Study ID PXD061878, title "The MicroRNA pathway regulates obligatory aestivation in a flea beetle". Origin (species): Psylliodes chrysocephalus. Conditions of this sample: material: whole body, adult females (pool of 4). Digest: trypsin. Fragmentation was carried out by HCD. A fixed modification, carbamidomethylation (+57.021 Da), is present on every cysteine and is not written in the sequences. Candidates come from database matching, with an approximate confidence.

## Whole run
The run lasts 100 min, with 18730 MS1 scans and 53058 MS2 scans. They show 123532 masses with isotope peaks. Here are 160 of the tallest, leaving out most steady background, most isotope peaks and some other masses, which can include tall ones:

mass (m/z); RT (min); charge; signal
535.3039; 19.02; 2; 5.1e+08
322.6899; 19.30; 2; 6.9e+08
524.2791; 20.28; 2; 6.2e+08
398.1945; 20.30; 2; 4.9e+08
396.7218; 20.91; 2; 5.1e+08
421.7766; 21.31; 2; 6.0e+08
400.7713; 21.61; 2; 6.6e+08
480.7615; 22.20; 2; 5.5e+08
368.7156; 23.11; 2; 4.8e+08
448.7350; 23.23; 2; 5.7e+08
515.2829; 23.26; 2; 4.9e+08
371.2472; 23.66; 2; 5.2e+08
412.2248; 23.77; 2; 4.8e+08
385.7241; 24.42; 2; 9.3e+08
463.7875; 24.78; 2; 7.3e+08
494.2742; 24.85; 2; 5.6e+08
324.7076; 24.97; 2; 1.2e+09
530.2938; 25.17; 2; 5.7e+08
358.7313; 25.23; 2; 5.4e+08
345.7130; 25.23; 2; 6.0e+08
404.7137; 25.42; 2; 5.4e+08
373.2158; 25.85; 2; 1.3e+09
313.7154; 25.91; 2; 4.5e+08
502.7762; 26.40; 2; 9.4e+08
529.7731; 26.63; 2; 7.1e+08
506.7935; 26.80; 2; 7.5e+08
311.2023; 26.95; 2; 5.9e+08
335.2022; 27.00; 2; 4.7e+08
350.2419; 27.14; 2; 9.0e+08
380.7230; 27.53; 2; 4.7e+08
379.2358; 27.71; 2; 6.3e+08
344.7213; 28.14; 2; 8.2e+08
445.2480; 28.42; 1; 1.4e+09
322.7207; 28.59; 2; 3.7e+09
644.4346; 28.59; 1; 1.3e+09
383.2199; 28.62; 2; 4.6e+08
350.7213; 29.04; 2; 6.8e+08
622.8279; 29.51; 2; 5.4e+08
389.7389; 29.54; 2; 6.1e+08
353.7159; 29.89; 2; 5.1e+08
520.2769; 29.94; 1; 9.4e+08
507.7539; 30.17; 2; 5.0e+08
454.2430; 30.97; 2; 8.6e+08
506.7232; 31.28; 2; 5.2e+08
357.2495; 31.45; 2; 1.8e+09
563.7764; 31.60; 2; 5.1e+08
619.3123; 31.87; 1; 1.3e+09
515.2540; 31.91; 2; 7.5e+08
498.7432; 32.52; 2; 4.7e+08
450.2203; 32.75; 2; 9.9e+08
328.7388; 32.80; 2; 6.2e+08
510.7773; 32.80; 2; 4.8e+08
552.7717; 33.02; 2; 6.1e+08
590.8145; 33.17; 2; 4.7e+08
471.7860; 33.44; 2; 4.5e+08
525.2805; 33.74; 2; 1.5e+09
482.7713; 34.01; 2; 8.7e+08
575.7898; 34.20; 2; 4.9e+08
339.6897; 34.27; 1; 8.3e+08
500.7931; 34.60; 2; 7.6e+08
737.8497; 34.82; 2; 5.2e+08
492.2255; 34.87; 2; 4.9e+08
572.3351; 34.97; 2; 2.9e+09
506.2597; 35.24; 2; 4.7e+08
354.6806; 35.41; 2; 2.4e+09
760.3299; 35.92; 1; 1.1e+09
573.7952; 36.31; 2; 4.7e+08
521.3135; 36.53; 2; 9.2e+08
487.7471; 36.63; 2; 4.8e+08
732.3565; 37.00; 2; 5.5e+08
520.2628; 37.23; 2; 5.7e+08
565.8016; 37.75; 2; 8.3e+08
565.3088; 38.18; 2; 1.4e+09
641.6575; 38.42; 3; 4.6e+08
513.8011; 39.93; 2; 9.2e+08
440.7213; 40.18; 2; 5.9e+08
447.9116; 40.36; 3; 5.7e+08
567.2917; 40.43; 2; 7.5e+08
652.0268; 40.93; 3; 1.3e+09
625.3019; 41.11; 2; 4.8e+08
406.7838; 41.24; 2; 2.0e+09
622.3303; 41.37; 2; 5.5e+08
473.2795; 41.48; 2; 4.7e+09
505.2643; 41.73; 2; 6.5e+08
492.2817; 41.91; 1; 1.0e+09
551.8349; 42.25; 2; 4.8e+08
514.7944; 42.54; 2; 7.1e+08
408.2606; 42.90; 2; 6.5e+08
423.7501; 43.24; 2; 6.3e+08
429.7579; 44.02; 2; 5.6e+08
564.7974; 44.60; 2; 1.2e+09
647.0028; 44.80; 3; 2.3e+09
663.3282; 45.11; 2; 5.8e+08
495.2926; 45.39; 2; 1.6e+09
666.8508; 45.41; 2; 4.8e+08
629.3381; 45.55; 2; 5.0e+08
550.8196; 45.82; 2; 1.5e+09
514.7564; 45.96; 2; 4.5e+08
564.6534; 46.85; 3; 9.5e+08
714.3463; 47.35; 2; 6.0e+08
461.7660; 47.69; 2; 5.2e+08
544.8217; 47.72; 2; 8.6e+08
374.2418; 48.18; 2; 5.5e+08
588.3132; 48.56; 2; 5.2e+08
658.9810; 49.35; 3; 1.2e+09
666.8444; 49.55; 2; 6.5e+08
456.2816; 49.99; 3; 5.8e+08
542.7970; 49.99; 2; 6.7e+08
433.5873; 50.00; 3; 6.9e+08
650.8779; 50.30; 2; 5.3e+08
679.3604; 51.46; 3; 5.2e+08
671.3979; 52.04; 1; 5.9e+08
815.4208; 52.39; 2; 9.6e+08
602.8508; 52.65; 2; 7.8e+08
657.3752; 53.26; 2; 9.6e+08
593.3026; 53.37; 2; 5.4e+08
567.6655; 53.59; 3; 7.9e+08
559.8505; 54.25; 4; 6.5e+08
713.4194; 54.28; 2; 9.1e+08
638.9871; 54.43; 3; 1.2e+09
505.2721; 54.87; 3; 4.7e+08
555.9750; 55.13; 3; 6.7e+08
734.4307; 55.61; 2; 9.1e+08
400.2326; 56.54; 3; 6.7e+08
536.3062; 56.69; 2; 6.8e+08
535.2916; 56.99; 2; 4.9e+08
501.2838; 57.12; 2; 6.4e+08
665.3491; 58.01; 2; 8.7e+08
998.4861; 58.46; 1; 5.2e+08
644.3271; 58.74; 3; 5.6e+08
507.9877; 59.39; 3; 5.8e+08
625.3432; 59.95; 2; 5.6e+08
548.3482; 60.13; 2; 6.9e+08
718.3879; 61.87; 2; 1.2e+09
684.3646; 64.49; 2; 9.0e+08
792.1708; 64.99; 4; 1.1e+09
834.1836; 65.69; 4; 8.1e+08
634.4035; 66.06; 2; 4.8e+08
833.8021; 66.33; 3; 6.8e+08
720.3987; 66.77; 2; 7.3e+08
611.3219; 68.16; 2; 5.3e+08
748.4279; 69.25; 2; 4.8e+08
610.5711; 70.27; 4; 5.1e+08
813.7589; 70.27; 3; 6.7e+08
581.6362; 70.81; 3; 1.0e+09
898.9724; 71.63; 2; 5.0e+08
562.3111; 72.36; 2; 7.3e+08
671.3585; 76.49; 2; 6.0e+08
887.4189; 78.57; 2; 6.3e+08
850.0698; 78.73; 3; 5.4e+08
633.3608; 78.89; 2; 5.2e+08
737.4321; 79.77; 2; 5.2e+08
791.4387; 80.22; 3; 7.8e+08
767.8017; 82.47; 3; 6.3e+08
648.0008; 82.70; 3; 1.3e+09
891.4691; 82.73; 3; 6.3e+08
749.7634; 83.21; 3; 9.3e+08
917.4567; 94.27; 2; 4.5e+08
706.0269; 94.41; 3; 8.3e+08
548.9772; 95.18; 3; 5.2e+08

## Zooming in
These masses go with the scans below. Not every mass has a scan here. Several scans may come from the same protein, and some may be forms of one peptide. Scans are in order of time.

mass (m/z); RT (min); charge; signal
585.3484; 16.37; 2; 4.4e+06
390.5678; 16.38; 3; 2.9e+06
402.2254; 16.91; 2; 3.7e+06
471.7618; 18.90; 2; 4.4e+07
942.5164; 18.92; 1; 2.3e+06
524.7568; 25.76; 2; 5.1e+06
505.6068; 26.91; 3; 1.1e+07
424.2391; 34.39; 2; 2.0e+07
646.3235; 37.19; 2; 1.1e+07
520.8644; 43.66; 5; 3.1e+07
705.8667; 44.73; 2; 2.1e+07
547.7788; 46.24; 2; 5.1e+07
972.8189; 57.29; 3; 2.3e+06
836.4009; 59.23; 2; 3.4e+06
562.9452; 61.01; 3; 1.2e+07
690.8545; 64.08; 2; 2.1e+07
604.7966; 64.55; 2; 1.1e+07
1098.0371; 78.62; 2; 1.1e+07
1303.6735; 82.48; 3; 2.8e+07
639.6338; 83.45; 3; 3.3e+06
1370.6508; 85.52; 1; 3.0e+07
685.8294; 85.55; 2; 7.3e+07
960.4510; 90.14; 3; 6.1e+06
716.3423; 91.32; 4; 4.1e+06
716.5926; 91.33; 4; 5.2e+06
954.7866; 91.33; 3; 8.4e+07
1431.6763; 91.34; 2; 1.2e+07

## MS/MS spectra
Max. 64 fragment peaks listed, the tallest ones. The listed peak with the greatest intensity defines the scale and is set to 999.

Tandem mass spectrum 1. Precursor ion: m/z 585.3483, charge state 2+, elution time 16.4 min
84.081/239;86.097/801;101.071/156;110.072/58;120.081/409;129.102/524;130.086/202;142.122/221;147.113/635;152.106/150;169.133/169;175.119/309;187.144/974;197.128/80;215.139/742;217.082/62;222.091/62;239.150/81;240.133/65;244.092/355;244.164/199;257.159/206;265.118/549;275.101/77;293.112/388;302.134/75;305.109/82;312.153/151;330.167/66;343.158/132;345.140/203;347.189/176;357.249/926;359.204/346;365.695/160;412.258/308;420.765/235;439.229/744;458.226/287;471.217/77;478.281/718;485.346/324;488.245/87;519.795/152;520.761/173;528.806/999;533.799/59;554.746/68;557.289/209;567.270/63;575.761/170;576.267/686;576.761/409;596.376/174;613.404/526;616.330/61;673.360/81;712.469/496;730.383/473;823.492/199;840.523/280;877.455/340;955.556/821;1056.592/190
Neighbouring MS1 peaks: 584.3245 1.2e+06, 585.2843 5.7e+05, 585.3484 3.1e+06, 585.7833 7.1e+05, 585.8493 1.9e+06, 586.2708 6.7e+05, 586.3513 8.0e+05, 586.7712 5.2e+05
Sequences that fit:
1. LTDQVQKPLK (99%)
Source protein: Uncharacterized protein (PSYICH_LOCUS8312, A0A9P0CSY9)
Peak labels:
84.081  imm. K-NH3
86.097  imm. L/I
101.071  imm. Q
129.102  y1-H2O
130.086  y1-NH3
147.113  y1
187.144  a2
197.128  b2-H2O
215.139  b2
217.082  internal-TD
244.092  internal-DQ
257.159  internal-QK
312.153  b3-H2O
330.167  b3
343.158  internal-DQV
345.140  internal-TDQ
357.249  y3
412.258  y7-NH3^2+
420.765  y7^2+
458.226  b4
471.217  internal-DQVQ
478.281  y8^2+
485.346  y4
519.795  y9-H2O^2+
528.806  y9^2+
557.289  b5
596.376  y5-NH3
613.404  y5
712.469  y6
823.492  y7-NH3
840.523  y7
955.556  y8
1056.592  y9

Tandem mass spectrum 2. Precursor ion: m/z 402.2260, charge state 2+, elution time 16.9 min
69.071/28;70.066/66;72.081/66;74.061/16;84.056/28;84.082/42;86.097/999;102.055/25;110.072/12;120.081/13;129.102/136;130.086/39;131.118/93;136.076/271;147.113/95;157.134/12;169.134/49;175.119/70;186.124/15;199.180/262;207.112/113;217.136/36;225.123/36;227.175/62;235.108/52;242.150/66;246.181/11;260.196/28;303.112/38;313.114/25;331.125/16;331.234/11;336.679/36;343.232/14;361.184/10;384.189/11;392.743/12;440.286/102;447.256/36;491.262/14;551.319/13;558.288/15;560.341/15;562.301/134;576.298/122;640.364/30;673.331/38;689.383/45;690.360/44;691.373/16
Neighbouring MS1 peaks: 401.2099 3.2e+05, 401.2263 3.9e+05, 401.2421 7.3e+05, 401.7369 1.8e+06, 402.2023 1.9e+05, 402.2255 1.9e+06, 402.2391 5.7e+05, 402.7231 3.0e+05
Sequences that fit:
1. IQACALK (99%)
Source protein: Uncharacterized protein (PSYICH_LOCUS8312, A0A9P0CSY9)
Peak labels:
84.082  imm. K-NH3
86.097  imm. L/I
129.102  y1-H2O
130.086  y1-NH3
147.113  y1
225.123  b2-NH3
242.150  b2
260.196  y2
303.112  internal-ACA
331.234  y3
491.262  y4
562.301  y5
673.331  y6-NH3
690.360  y6

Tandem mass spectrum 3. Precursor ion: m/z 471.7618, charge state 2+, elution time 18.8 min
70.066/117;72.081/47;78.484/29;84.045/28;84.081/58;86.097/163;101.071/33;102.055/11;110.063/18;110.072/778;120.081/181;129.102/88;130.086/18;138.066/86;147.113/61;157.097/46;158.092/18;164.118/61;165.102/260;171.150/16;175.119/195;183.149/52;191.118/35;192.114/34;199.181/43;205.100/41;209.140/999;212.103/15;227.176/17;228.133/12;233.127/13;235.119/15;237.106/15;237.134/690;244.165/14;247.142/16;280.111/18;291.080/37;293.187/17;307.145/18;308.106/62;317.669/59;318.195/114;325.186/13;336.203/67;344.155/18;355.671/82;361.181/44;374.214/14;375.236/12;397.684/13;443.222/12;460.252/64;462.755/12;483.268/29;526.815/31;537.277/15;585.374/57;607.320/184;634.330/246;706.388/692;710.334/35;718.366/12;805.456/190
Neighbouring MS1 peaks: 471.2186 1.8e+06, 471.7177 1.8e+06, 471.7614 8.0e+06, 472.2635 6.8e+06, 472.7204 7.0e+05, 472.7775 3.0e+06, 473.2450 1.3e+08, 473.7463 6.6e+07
Sequences that fit:
1. HVVFVGER (99%)
Source protein: 40S ribosomal protein S7 (PSYICH_LOCUS10827, A0A9P0D264)
Peak labels:
72.081  imm. V
84.045  imm. E-H2O
102.055  imm. E
110.072  imm. H
120.081  imm. F
129.102  internal-VG-CO
157.097  internal-VG
158.092  y1-NH3
175.119  y1
209.140  a2
237.134  b2
247.142  internal-VF
318.195  b3-H2O
336.203  b3
344.155  y3-NH3
361.181  y3
443.222  y4-NH3
460.252  y4
462.755  precursor-H2O^2+
483.268  b4
607.320  y5
706.388  y6
805.456  y7

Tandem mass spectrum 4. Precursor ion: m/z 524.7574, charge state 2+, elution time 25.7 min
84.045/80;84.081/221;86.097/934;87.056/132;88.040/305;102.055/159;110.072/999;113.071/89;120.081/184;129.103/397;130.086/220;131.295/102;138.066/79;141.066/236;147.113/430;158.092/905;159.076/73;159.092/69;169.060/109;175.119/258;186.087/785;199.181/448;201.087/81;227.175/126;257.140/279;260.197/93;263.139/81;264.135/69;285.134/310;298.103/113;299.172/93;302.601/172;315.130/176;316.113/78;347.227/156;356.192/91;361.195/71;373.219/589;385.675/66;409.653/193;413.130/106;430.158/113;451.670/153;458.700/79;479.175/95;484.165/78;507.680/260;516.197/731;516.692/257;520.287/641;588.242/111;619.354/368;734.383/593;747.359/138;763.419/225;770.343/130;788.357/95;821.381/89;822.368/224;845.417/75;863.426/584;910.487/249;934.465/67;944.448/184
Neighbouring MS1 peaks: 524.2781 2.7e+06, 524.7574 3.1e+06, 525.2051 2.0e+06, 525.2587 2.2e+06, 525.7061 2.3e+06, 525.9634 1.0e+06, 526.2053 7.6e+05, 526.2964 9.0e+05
Sequences that fit:
1. NAEDVFPTR (99%)
Source protein: Uncharacterized protein (PSYICH_LOCUS8312, A0A9P0CSY9)
Peak labels:
84.045  imm. E-H2O
87.056  a1
88.040  imm. D
102.055  imm. E
120.081  imm. F
158.092  a2
169.060  b2-NH3
175.119  y1
186.087  b2
298.103  b3-NH3
315.130  b3
316.113  internal-AED
356.192  y3-NH3
373.219  y3
413.130  b4-NH3
430.158  b4
520.287  y4
619.354  y5
734.383  y6
845.417  y7-H2O
863.426  y7
934.465  y8

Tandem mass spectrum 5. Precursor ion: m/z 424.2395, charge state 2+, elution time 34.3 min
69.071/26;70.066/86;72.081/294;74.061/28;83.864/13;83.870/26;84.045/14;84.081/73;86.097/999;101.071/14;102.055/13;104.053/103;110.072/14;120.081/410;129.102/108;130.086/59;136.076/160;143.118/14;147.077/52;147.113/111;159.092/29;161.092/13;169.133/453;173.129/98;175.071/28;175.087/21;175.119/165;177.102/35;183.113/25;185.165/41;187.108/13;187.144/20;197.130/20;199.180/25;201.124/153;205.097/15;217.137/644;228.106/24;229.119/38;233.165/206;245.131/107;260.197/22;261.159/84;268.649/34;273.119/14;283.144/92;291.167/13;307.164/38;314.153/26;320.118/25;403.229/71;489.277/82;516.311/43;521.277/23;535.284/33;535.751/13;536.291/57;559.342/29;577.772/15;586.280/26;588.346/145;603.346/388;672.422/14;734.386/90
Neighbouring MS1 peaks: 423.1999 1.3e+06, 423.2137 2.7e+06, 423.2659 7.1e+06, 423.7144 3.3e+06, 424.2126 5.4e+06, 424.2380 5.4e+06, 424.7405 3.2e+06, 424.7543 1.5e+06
Sequences that fit:
1. IMSILDR (98%)
Source protein: K Homology domain-containing protein (PSYICH_LOCUS14399, A0A9P0D9W0)
Peak labels:
86.097  imm. L/I
104.053  imm. M
173.129  internal-SI-CO
175.119  y1
183.113  internal-SI-H2O
201.124  internal-SI
217.137  a2
229.119  internal-LD
245.131  b2
273.119  y2-NH3
314.153  b3-H2O
403.229  y3
516.311  y4
603.346  y5
734.386  y6

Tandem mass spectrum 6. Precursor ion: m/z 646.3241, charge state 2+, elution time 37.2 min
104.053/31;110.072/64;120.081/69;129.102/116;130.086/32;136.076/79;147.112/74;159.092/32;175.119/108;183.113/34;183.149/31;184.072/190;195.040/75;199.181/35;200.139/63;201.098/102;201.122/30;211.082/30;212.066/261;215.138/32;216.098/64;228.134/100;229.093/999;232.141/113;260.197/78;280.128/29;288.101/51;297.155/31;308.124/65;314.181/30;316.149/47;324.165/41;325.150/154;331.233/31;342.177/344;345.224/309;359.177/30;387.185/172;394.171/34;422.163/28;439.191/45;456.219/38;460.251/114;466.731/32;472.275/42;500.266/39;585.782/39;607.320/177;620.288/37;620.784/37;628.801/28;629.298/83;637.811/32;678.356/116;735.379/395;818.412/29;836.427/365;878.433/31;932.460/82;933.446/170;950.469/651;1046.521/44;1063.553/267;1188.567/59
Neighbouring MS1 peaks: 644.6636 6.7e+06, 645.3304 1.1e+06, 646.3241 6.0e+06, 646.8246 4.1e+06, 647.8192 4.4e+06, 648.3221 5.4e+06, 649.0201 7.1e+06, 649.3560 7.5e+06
Sequences that fit:
1. NNLNTGAFDLGR (75%)
Peak labels:
120.081  imm. F
175.119  y1
200.139  internal-NL-CO
201.098  a2
211.082  b2-H2O
212.066  b2-NH3
216.098  internal-NT
228.134  internal-NL
229.093  b2
232.141  y2
314.181  a3
324.165  b3-H2O
325.150  b3-NH3
342.177  b3
345.224  y3
439.191  b4-NH3
456.219  b4
460.251  y4
466.731  y9-H2O^2+
607.320  y5
637.811  precursor-NH3^2+
678.356  y6
735.379  y7
818.412  y8-H2O
836.427  y8
932.460  y9-H2O
933.446  y9-NH3
950.469  y9
1046.521  y10-NH3
1063.553  y10

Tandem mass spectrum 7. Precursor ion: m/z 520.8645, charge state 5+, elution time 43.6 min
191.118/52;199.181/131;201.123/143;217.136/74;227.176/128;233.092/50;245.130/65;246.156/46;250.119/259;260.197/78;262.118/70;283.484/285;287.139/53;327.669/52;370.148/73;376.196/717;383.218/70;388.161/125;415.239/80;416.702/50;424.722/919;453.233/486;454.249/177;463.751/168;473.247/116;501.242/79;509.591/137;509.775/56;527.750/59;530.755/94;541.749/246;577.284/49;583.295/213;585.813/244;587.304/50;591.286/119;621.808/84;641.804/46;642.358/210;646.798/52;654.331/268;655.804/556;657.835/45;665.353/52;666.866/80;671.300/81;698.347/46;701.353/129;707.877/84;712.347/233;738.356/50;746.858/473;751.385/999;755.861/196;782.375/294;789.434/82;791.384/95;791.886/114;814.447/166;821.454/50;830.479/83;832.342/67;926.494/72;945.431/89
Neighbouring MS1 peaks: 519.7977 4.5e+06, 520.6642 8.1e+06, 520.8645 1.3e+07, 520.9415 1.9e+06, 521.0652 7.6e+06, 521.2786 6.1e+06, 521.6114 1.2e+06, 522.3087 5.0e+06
Sequences that fit:
1. YSHLTDDLHVEISALGPPAEAHAR via the M+1 peak (99%)
Source protein: K Homology domain-containing protein (PSYICH_LOCUS14399, A0A9P0D9W0)
Peak labels:
201.123  internal-IS
233.092  b2-H2O
246.156  y2
283.484  y8^3+
327.669  y6^2+
370.148  b3-H2O
376.196  y7^2+
383.218  y3
388.161  b3
424.722  y8^2+
453.233  y9^2+
454.249  y4
473.247  a4
501.242  b4
509.775  y10^2+
541.749  b9^2+
583.295  y5
591.286  b10^2+
646.798  b11-H2O^2+
654.331  y6
655.804  b11^2+
701.353  y14-NH3^2+
712.347  b12^2+
746.858  b13-H2O^2+
751.385  y7
755.861  b13^2+
782.375  b14-H2O^2+
791.384  b14^2+
791.886  b14^2+ M+1
832.342  b7
945.431  b8

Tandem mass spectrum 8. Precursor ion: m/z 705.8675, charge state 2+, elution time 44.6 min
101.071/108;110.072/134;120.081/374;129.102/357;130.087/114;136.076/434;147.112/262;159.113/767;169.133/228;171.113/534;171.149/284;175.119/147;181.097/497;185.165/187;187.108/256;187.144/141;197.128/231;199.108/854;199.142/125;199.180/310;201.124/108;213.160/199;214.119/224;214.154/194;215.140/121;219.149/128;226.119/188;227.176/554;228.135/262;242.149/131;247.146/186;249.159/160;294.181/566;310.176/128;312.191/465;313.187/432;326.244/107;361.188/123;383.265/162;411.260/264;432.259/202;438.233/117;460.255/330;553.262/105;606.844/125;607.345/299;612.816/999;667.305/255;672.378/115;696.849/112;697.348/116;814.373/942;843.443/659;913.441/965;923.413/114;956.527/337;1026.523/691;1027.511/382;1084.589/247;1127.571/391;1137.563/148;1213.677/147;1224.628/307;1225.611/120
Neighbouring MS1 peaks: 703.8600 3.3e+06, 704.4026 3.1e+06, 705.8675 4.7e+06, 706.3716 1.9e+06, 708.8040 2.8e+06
Sequences that fit:
1. SVPTIVFNDQYK (99%)
Source protein: Uncharacterized protein (PSYICH_LOCUS8312, A0A9P0CSY9)
Peak labels:
101.071  imm. Q
120.081  imm. F
129.102  y1-H2O
130.087  y1-NH3
136.076  imm. Y
147.112  y1
159.113  a2
187.108  b2
294.181  internal-PTI-H2O
310.176  y2
312.191  internal-PTI
361.188  internal-VFN
411.260  internal-VPTI
438.233  y3
553.262  y4
612.816  y10^2+
667.305  y5
697.348  precursor-NH3^2+
814.373  y6
913.441  y7
1026.523  y8
1127.571  y9
1224.628  y10

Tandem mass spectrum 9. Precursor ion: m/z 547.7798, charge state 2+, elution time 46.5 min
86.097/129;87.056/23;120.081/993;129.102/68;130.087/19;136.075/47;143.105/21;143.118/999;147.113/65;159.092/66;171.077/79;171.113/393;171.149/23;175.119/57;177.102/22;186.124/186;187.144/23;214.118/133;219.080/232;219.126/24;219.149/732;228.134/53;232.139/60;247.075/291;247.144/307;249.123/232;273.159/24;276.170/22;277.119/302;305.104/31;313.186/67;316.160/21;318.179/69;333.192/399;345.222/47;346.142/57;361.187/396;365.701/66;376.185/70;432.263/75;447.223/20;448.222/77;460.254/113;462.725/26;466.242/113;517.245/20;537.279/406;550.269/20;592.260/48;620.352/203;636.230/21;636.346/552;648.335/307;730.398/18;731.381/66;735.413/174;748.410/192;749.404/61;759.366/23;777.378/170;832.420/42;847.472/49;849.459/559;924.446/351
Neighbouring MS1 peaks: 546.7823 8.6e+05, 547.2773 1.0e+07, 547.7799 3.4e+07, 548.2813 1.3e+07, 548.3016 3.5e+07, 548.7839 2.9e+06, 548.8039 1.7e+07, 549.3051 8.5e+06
Sequences that fit:
1. AVFEVTDWK (99%)
Source protein: Uncharacterized protein (PSYICH_LOCUS8312, A0A9P0CSY9)
Peak labels:
120.081  imm. F
129.102  y1-H2O
130.087  y1-NH3
143.118  a2
147.113  y1
159.092  imm. W
171.113  b2
318.179  b3
333.192  y2
376.185  internal-VFE
447.223  b4
448.222  y3
462.725  y7^2+
648.335  y5
759.366  y6-H2O
777.378  y6
924.446  y7
Likely interfering peptide: FVNVVASFGR/2 at m/z 548.30, with y1 175.119, y2 232.139, b2 247.144, b3 361.187, b4 460.254, y4 466.242, y5 537.279, y6 636.346, y7 735.413, y8 849.459

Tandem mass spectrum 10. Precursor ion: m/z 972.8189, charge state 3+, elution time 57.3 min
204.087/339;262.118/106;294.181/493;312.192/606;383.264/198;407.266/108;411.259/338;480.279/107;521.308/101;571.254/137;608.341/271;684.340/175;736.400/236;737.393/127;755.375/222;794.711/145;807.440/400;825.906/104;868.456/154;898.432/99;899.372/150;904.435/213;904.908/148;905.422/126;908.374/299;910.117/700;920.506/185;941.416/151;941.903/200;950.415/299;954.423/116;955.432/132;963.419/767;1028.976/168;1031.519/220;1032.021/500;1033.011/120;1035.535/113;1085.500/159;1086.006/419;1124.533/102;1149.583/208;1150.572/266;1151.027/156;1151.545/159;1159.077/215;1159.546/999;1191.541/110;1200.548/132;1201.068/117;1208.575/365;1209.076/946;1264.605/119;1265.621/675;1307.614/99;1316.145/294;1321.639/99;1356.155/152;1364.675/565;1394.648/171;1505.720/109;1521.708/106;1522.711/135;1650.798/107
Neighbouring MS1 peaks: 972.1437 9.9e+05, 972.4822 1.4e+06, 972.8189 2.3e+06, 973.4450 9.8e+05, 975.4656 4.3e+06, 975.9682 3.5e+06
Sequences that fit:
1. SVPTIVFNDQYKQEDN(+0.98)DLAQSNFIK via the M+2 peak (70%)
2. SVPTIVFNDQYKQ(+0.98)EDNDLAQSNFIK via the M+2 peak (10%)
Source protein: Uncharacterized protein (PSYICH_LOCUS8312, A0A9P0CSY9)
Peak labels (first sequence):
262.118  internal-FN
294.181  internal-PTI-H2O
312.192  internal-PTI
407.266  y3
411.259  internal-VPTI
480.279  b5-H2O
521.308  y4
608.341  y5
736.400  y6
807.440  y7
825.906  y14^2+
898.432  y15-H2O^2+
910.117  y23^3+
920.506  y8
1028.976  y17^2+
1035.535  y9
1086.006  y18^2+
1150.572  y10
1151.027  y19-NH3^2+
1159.546  y19^2+
1200.548  y20-NH3^2+
1209.076  y20^2+
1264.605  b11
1265.621  y11
1307.614  y22-NH3^2+
1316.145  y22^2+
1356.155  y23-NH3^2+
1364.675  y23^2+
1394.648  y12
1522.711  y13
1650.798  y14

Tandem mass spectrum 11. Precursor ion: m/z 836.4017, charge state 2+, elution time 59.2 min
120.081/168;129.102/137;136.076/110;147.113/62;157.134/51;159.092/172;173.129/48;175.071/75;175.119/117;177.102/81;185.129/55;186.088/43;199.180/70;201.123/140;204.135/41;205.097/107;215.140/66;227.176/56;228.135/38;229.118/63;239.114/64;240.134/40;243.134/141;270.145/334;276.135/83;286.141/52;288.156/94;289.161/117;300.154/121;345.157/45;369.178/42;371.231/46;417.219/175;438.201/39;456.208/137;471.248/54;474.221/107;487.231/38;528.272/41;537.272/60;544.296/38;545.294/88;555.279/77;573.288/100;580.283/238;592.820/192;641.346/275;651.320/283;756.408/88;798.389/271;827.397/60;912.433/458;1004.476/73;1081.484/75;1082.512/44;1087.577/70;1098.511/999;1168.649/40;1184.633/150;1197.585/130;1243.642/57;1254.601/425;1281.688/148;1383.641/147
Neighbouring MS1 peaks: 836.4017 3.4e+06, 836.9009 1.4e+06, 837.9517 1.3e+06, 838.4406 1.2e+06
Sequences that fit:
1. SSLEGVWNFAYQNR via the M+1 peak (99%)
Source protein: Uncharacterized protein (PSYICH_LOCUS409, A0A9P0CEU0)
Peak labels:
120.081  imm. F
136.076  imm. Y
159.092  imm. W
173.129  internal-SL-CO
175.071  b2
175.119  y1
201.123  internal-SL
215.140  internal-LE-CO
243.134  internal-LE
270.145  b3-H2O
286.141  internal-EGV
288.156  b3
289.161  y2
300.154  internal-LEG
417.219  y3
456.208  b5-H2O
474.221  b5
545.294  a6
555.279  b6-H2O
573.288  b6
580.283  y4
651.320  y5
798.389  y6
912.433  y7
1081.484  y8-NH3
1098.511  y8
1197.585  y9
1383.641  y11

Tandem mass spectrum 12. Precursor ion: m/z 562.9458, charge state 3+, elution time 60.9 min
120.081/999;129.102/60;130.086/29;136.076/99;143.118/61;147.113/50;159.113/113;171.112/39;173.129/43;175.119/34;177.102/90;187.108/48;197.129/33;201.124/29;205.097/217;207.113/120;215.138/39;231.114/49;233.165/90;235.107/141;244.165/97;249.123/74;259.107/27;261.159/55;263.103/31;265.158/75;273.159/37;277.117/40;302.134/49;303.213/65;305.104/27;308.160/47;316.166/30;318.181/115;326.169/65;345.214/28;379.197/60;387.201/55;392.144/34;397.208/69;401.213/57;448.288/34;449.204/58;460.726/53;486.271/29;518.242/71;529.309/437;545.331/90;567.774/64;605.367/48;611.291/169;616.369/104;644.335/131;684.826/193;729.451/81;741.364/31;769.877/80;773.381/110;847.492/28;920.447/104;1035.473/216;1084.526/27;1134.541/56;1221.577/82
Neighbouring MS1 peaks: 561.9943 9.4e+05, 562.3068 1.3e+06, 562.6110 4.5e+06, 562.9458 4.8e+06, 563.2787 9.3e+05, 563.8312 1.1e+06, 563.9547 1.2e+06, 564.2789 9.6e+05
Sequences that fit: unassigned

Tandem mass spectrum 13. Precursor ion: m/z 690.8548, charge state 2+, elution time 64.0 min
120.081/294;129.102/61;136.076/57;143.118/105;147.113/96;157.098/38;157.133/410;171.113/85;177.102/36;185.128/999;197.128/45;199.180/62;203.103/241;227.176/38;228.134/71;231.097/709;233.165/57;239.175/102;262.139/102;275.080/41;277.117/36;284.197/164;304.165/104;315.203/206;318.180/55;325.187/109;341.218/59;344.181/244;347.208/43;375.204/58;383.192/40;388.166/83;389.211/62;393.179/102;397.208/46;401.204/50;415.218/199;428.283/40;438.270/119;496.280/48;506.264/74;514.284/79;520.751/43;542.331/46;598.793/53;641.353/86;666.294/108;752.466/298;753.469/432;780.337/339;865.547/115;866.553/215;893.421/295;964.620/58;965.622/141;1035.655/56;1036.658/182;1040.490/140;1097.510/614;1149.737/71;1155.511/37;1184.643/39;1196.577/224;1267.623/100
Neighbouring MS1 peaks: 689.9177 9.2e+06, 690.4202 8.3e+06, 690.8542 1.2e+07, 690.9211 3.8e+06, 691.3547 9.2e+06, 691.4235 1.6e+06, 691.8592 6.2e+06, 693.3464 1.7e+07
Sequences that fit:
1. IAVGFINCLMDK (99%)
Source protein: Uncharacterized protein (PSYICH_LOCUS8312, A0A9P0CSY9)
Peak labels:
120.081  imm. F
129.102  y1-H2O
143.118  internal-AV-CO
147.113  y1
157.098  internal-VG
157.133  a2
171.113  internal-AV
185.128  b2
228.134  internal-IN
262.139  y2
275.080  internal-NC
284.197  b3
304.165  internal-VGF
318.180  internal-GFI
341.218  b4
375.204  internal-FIN
388.166  internal-INC
393.179  y3
506.264  y4
520.751  y8^2+
598.793  y10^2+
666.294  y5
780.337  y6
893.421  y7
1040.490  y8
1097.510  y9
1196.577  y10
1267.623  y11

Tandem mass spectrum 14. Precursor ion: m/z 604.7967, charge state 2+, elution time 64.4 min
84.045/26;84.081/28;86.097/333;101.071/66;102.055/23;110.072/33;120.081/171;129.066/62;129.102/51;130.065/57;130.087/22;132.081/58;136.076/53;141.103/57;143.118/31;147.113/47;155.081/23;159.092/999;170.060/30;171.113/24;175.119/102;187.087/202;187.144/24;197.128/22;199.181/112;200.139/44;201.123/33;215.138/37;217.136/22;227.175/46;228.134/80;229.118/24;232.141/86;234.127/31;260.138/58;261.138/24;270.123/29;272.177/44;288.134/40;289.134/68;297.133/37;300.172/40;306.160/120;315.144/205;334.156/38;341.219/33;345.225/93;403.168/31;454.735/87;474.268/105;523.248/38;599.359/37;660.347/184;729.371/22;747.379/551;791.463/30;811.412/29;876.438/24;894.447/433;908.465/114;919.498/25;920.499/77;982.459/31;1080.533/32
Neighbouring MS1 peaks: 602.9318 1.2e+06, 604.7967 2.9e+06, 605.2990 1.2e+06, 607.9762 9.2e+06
Sequences that fit:
1. GAWFSWELGR (99%)
Source protein: Uncharacterized protein (PSYICH_LOCUS409, A0A9P0CEU0)
Peak labels:
84.045  imm. E-H2O
86.097  imm. L/I
101.071  a2
102.055  imm. E
120.081  imm. F
129.066  b2
143.118  internal-LG-CO
159.092  imm. W
171.113  internal-LG
175.119  y1
232.141  y2
297.133  b3-H2O
306.160  internal-WF-CO
315.144  b3
334.156  internal-WF
345.225  y3
474.268  y4
660.347  y5
729.371  y6-H2O
747.379  y6
876.438  y7-H2O
894.447  y7
1080.533  y8

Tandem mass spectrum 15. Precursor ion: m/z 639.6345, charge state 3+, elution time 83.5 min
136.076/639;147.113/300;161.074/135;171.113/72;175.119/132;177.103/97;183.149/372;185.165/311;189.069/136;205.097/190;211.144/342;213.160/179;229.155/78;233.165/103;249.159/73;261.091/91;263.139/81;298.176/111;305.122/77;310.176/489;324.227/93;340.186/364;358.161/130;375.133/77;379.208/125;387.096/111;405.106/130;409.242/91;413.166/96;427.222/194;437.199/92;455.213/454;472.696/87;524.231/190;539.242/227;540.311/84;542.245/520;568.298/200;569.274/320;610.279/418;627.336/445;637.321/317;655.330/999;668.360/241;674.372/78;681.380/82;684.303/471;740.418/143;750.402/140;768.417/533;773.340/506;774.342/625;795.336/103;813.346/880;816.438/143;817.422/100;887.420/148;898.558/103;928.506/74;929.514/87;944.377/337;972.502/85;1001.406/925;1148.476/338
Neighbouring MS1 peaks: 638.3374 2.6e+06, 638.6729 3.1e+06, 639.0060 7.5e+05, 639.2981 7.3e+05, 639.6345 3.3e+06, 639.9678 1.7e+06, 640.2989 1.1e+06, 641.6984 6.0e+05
Sequences that fit:
1. SPLEDLIFGMEDCVYK via the M+1 peak (99%)
Source protein: Uncharacterized protein (PSYICH_LOCUS11730, A0A9P0D3P5)
Peak labels:
136.076  imm. Y
147.113  y1
161.074  internal-GM-CO
177.103  internal-FG-CO
183.149  internal-PL-CO
189.069  internal-GM
205.097  internal-FG
211.144  internal-PL
261.091  internal-ME
263.139  internal-VY
298.176  b3
310.176  y2
340.186  internal-PLE
358.161  internal-LED
375.133  internal-DCV
387.096  internal-EDC-H2O
405.106  internal-EDC
409.242  y3
427.222  b4
455.213  internal-PLED
472.696  y7^2+
524.231  b5-H2O
542.245  b5
568.298  internal-PLEDL
569.274  y4
627.336  a6
637.321  b6-H2O
655.330  b6
681.380  internal-PLEDLI
684.303  y5
740.418  a7
750.402  b7-H2O
768.417  b7
795.336  y6-H2O
813.346  y6
944.377  y7
972.502  b9
1001.406  y8
1148.476  y9

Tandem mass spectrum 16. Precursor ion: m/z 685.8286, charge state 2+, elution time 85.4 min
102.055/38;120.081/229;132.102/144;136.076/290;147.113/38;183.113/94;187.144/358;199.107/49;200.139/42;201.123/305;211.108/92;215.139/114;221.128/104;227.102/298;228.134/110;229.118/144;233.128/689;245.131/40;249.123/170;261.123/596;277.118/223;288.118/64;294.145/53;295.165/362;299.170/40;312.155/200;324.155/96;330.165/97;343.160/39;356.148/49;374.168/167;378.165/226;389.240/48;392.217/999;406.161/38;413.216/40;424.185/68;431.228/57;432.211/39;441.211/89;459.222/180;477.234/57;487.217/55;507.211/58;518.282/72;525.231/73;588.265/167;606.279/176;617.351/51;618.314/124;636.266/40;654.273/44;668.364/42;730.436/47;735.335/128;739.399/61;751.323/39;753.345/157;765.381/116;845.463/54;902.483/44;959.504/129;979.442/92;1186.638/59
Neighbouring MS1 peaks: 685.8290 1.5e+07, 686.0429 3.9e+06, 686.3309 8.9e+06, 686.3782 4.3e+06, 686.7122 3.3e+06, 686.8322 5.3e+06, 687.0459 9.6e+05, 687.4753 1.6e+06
Sequences that fit:
1. EVTFEFPEPYL (99%)
Source protein: 40S ribosomal protein S7 (PSYICH_LOCUS10827, A0A9P0D264)
Peak labels:
102.055  a1
120.081  imm. F
132.102  y1
136.076  imm. Y
199.107  internal-PE-CO
201.123  a2
211.108  b2-H2O
221.128  internal-TF-CO
227.102  internal-PE
229.118  b2
233.128  internal-PY-CO
249.123  internal-TF
261.123  internal-PY
277.118  internal-FE
295.165  y2
312.155  b3-H2O
324.155  internal-PEP
330.165  b3
374.168  internal-EFP
378.165  internal-TFE
392.217  y3
424.185  internal-FEF
459.222  b4-H2O
477.234  b4
487.217  internal-PEPY
525.231  internal-TFEF
588.265  b5-H2O
606.279  b5
618.314  y5
735.335  b6-H2O
753.345  b6
765.381  y6
979.442  b8
Likely interfering peptide: TITDALAALNINDLVELEK/3 at m/z 686.04, with y1 147.113, b2 215.139, y3 389.240, y4 518.282, y5 617.351, y6 730.436, y7 845.463, y8 959.504, y10 1186.638

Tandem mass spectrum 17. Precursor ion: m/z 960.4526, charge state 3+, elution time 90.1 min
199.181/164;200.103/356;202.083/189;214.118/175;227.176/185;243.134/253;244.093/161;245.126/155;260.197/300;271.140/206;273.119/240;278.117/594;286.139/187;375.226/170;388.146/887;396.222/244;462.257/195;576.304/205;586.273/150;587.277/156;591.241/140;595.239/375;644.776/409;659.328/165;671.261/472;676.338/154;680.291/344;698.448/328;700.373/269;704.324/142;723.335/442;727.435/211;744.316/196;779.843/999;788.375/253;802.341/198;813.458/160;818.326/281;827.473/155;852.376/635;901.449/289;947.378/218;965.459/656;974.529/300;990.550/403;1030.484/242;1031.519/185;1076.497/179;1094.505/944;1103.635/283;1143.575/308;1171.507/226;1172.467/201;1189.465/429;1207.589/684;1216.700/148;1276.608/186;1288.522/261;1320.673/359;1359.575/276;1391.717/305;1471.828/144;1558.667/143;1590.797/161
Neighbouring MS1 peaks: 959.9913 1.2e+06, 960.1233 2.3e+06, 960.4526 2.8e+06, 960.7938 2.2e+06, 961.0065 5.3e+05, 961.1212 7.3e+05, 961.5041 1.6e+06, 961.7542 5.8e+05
Sequences that fit:
1. SGGADPDAFENQVAQALLELEM(+15.99)NSDLK via the M+1 peak (99%)
Source protein: 40S ribosomal protein S7 (PSYICH_LOCUS10827, A0A9P0D264)
Peak labels:
199.181  internal-LL-CO
200.103  internal-AQ
202.083  b3
227.176  internal-LL
243.134  internal-LE
244.093  internal-EN
245.126  a4
260.197  y2
271.140  internal-AQA
273.119  b4
375.226  y3
388.146  b5
462.257  y4
576.304  y5
671.261  b8
723.335  y6
788.375  y7-CH4SO
818.326  b9
852.376  y7
947.378  b10
965.459  y8
1076.497  y9-H2O
1094.505  y9
1172.467  b12-NH3
1189.465  b12
1207.589  y10
1288.522  b13
1320.673  y11
1359.575  b14
1391.717  y12
1558.667  b16
1590.797  y14

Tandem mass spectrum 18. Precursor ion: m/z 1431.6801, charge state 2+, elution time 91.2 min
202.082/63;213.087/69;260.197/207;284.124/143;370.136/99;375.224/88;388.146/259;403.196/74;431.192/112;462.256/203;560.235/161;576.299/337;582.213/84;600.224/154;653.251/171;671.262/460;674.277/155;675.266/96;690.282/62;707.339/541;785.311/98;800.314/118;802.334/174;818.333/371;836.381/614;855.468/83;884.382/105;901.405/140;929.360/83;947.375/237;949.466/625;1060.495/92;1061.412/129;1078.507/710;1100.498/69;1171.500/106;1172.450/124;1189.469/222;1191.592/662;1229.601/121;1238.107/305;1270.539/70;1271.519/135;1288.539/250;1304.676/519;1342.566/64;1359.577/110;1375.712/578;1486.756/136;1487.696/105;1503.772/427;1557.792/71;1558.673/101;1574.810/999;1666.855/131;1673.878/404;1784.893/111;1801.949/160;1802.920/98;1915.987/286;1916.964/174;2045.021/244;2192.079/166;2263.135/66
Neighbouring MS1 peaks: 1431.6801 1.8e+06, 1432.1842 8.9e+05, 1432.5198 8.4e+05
Sequences that fit:
1. SGGADPDAFENQVAQALLELEMNSDLK (99%)
Source protein: 40S ribosomal protein S7 (PSYICH_LOCUS10827, A0A9P0D264)
Peak labels:
202.082  b3
213.087  internal-DP
260.197  y2
284.124  internal-ADP
370.136  b5-H2O
375.224  y3
388.146  b5
431.192  internal-PDAF
462.256  y4
560.235  internal-PDAFE
576.299  y5
582.213  b7-H2O
600.224  b7
653.251  b8-H2O
671.262  b8
674.277  internal-PDAFEN
707.339  y6
800.314  b9-H2O
818.333  b9
836.381  y7
929.360  b10-H2O
947.375  b10
949.466  y8
1060.495  y9-H2O
1061.412  b11
1078.507  y9
1172.450  b12-NH3
1189.469  b12
1191.592  y10
1229.601  y22-NH3^2+
1238.107  y22^2+
1270.539  b13-H2O
1271.519  b13-NH3
1288.539  b13
1304.676  y11
1342.566  b14-NH3
1359.577  b14
1375.712  y12
1486.756  y13-NH3
1503.772  y13
1557.792  y14-NH3
1558.673  b16
1574.810  y14
1673.878  y15
1801.949  y16
1915.987  y17
2045.021  y18
2192.079  y19
2263.135  y20

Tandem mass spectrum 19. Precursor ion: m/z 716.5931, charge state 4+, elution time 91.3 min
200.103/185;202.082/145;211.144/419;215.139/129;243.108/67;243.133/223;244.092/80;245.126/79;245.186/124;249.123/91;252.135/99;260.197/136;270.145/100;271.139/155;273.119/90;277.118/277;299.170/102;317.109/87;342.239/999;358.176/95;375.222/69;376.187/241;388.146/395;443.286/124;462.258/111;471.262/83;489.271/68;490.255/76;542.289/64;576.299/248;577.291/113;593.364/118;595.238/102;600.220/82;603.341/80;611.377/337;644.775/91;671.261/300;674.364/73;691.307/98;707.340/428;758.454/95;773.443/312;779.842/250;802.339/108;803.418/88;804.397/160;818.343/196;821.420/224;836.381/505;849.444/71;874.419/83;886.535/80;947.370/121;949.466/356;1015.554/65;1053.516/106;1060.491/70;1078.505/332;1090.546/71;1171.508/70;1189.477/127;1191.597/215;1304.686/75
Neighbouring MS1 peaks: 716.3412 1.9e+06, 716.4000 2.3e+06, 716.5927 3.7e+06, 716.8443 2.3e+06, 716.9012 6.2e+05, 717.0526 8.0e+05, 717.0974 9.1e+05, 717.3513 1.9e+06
Sequences that fit:
1. SGGADPDAFENQVAQALLELEMNSDLK via the M+1 peak (99%)
Source protein: 40S ribosomal protein S7 (PSYICH_LOCUS10827, A0A9P0D264)
Peak labels:
202.082  b3
244.092  internal-GAD
245.126  a4
260.197  y2
271.139  internal-AQA
273.119  b4
299.170  internal-QVA
317.109  internal-NSD
375.222  y3
388.146  b5
462.258  y4
576.299  y5
600.220  b7
671.261  b8
707.340  y6
818.343  b9
836.381  y7
947.370  b10
949.466  y8
1060.491  y9-H2O
1078.505  y9
1189.477  b12
1191.597  y10
1304.686  y11

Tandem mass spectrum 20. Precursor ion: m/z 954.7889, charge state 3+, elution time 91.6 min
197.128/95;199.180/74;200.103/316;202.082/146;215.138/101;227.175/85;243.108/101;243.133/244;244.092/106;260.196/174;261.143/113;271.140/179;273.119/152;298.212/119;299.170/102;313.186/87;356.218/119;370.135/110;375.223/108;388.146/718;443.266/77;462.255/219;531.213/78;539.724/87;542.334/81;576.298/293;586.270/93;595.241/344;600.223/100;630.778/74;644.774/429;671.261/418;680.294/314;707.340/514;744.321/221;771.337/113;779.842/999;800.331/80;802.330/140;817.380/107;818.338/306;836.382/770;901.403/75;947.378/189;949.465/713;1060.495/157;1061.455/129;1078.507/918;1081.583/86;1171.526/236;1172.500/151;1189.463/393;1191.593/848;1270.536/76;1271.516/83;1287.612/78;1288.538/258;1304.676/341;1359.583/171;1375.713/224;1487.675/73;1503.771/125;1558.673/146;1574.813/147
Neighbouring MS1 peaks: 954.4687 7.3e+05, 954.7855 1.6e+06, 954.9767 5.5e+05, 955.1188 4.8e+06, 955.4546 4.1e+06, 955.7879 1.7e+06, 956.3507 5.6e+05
The same neutral mass as scan 18, in a different charge state and at about the same time. Shared peaks include scan 18's y7, y8, y9, y10, y11, y12, y13 and y14.
Sequences that fit:
1. SGGADPDAFENQVAQALLELEMNSDLK (99%)
Source protein: 40S ribosomal protein S7 (PSYICH_LOCUS10827, A0A9P0D264)
Peak labels:
199.180  internal-LL-CO
200.103  internal-AQ
202.082  b3
215.138  internal-LE-CO
227.175  internal-LL
243.108  internal-NQ
243.133  internal-LE
244.092  internal-EN
260.196  y2
271.140  internal-AQA
273.119  b4
298.212  internal-ALL
299.170  internal-QVA
313.186  internal-QAL
356.218  internal-LLE
370.135  b5-H2O
375.223  y3
388.146  b5
462.255  y4
576.298  y5
600.223  b7
671.261  b8
707.340  y6
818.338  b9
836.382  y7
947.378  b10
949.465  y8
1060.495  y9-H2O
1078.507  y9
1189.463  b12
1191.593  y10
1270.536  b13-H2O
1271.516  b13-NH3
1288.538  b13
1304.676  y11
1359.583  b14
1375.713  y12
1503.771  y13
1558.673  b16
1574.813  y14

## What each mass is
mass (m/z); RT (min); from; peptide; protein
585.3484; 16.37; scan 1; LTDQVQKPLK; Uncharacterized protein (A0A9P0CSY9)
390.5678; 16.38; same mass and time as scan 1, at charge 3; LTDQVQKPLK; Uncharacterized protein (A0A9P0CSY9)
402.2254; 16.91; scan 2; IQACALK; Uncharacterized protein (A0A9P0CSY9)
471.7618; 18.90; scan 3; HVVFVGER; 40S ribosomal protein S7 (A0A9P0D264)
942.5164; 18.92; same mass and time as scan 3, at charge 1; HVVFVGER; 40S ribosomal protein S7 (A0A9P0D264)
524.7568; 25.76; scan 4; NAEDVFPTR; Uncharacterized protein (A0A9P0CSY9)
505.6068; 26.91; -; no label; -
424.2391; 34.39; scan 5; IMSILDR; K Homology domain-containing protein (A0A9P0D9W0)
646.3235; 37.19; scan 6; NNLNTGAFDLGR (uncertain); -
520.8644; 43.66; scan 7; YSHLTDDLHVEISALGPPAEAHAR via the M+1 peak; K Homology domain-containing protein (A0A9P0D9W0)
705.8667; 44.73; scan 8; SVPTIVFNDQYK; Uncharacterized protein (A0A9P0CSY9)
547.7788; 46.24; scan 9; AVFEVTDWK; Uncharacterized protein (A0A9P0CSY9)
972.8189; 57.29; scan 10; SVPTIVFNDQYKQEDN(+0.98)DLAQSNFIK via the M+2 peak (uncertain); Uncharacterized protein (A0A9P0CSY9)
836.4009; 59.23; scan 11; SSLEGVWNFAYQNR via the M+1 peak; Uncharacterized protein (A0A9P0CEU0)
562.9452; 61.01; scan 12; no label; -
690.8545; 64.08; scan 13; IAVGFINCLMDK; Uncharacterized protein (A0A9P0CSY9)
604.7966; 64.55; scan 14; GAWFSWELGR; Uncharacterized protein (A0A9P0CEU0)
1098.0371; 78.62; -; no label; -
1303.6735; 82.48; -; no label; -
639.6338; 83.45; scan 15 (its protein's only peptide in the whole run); SPLEDLIFGMEDCVYK via the M+1 peak; Uncharacterized protein (A0A9P0D3P5) (rests on one peptide)
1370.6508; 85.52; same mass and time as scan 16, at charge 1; EVTFEFPEPYL; 40S ribosomal protein S7 (A0A9P0D264)
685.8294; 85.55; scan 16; EVTFEFPEPYL; 40S ribosomal protein S7 (A0A9P0D264)
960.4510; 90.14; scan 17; SGGADPDAFENQVAQALLELEM(+15.99)NSDLK via the M+1 peak; 40S ribosomal protein S7 (A0A9P0D264)
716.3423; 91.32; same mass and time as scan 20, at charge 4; SGGADPDAFENQVAQALLELEMNSDLK; 40S ribosomal protein S7 (A0A9P0D264)
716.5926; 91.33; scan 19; SGGADPDAFENQVAQALLELEMNSDLK via the M+1 peak; 40S ribosomal protein S7 (A0A9P0D264)
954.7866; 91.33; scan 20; SGGADPDAFENQVAQALLELEMNSDLK; 40S ribosomal protein S7 (A0A9P0D264)
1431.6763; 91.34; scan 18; SGGADPDAFENQVAQALLELEMNSDLK; 40S ribosomal protein S7 (A0A9P0D264)

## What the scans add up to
- Scans 1, 2, 4, 8, 9, 10 and 13: 7 peptides of Uncharacterized protein (PSYICH_LOCUS8312, A0A9P0CSY9). These scans cover residues 80-88, 103-109, 125-136, 140-148 and 181-215 of its 253 residues.
- Scans 3, 16, 17, 18, 19 and 20: 3 peptides of 40S ribosomal protein S7 (PSYICH_LOCUS10827, A0A9P0D264). These scans cover residues 8-34, 87-94 and 180-190 of its 190 residues.
- Scans 5 and 7: 2 peptides of K Homology domain-containing protein (PSYICH_LOCUS14399, A0A9P0D9W0). These scans cover residues 163-186 and 295-301 of its 392 residues.
- Scans 11 and 14: 2 peptides of Uncharacterized protein (PSYICH_LOCUS409, A0A9P0CEU0). These scans cover residues 33-42 and 138-151 of its 613 residues.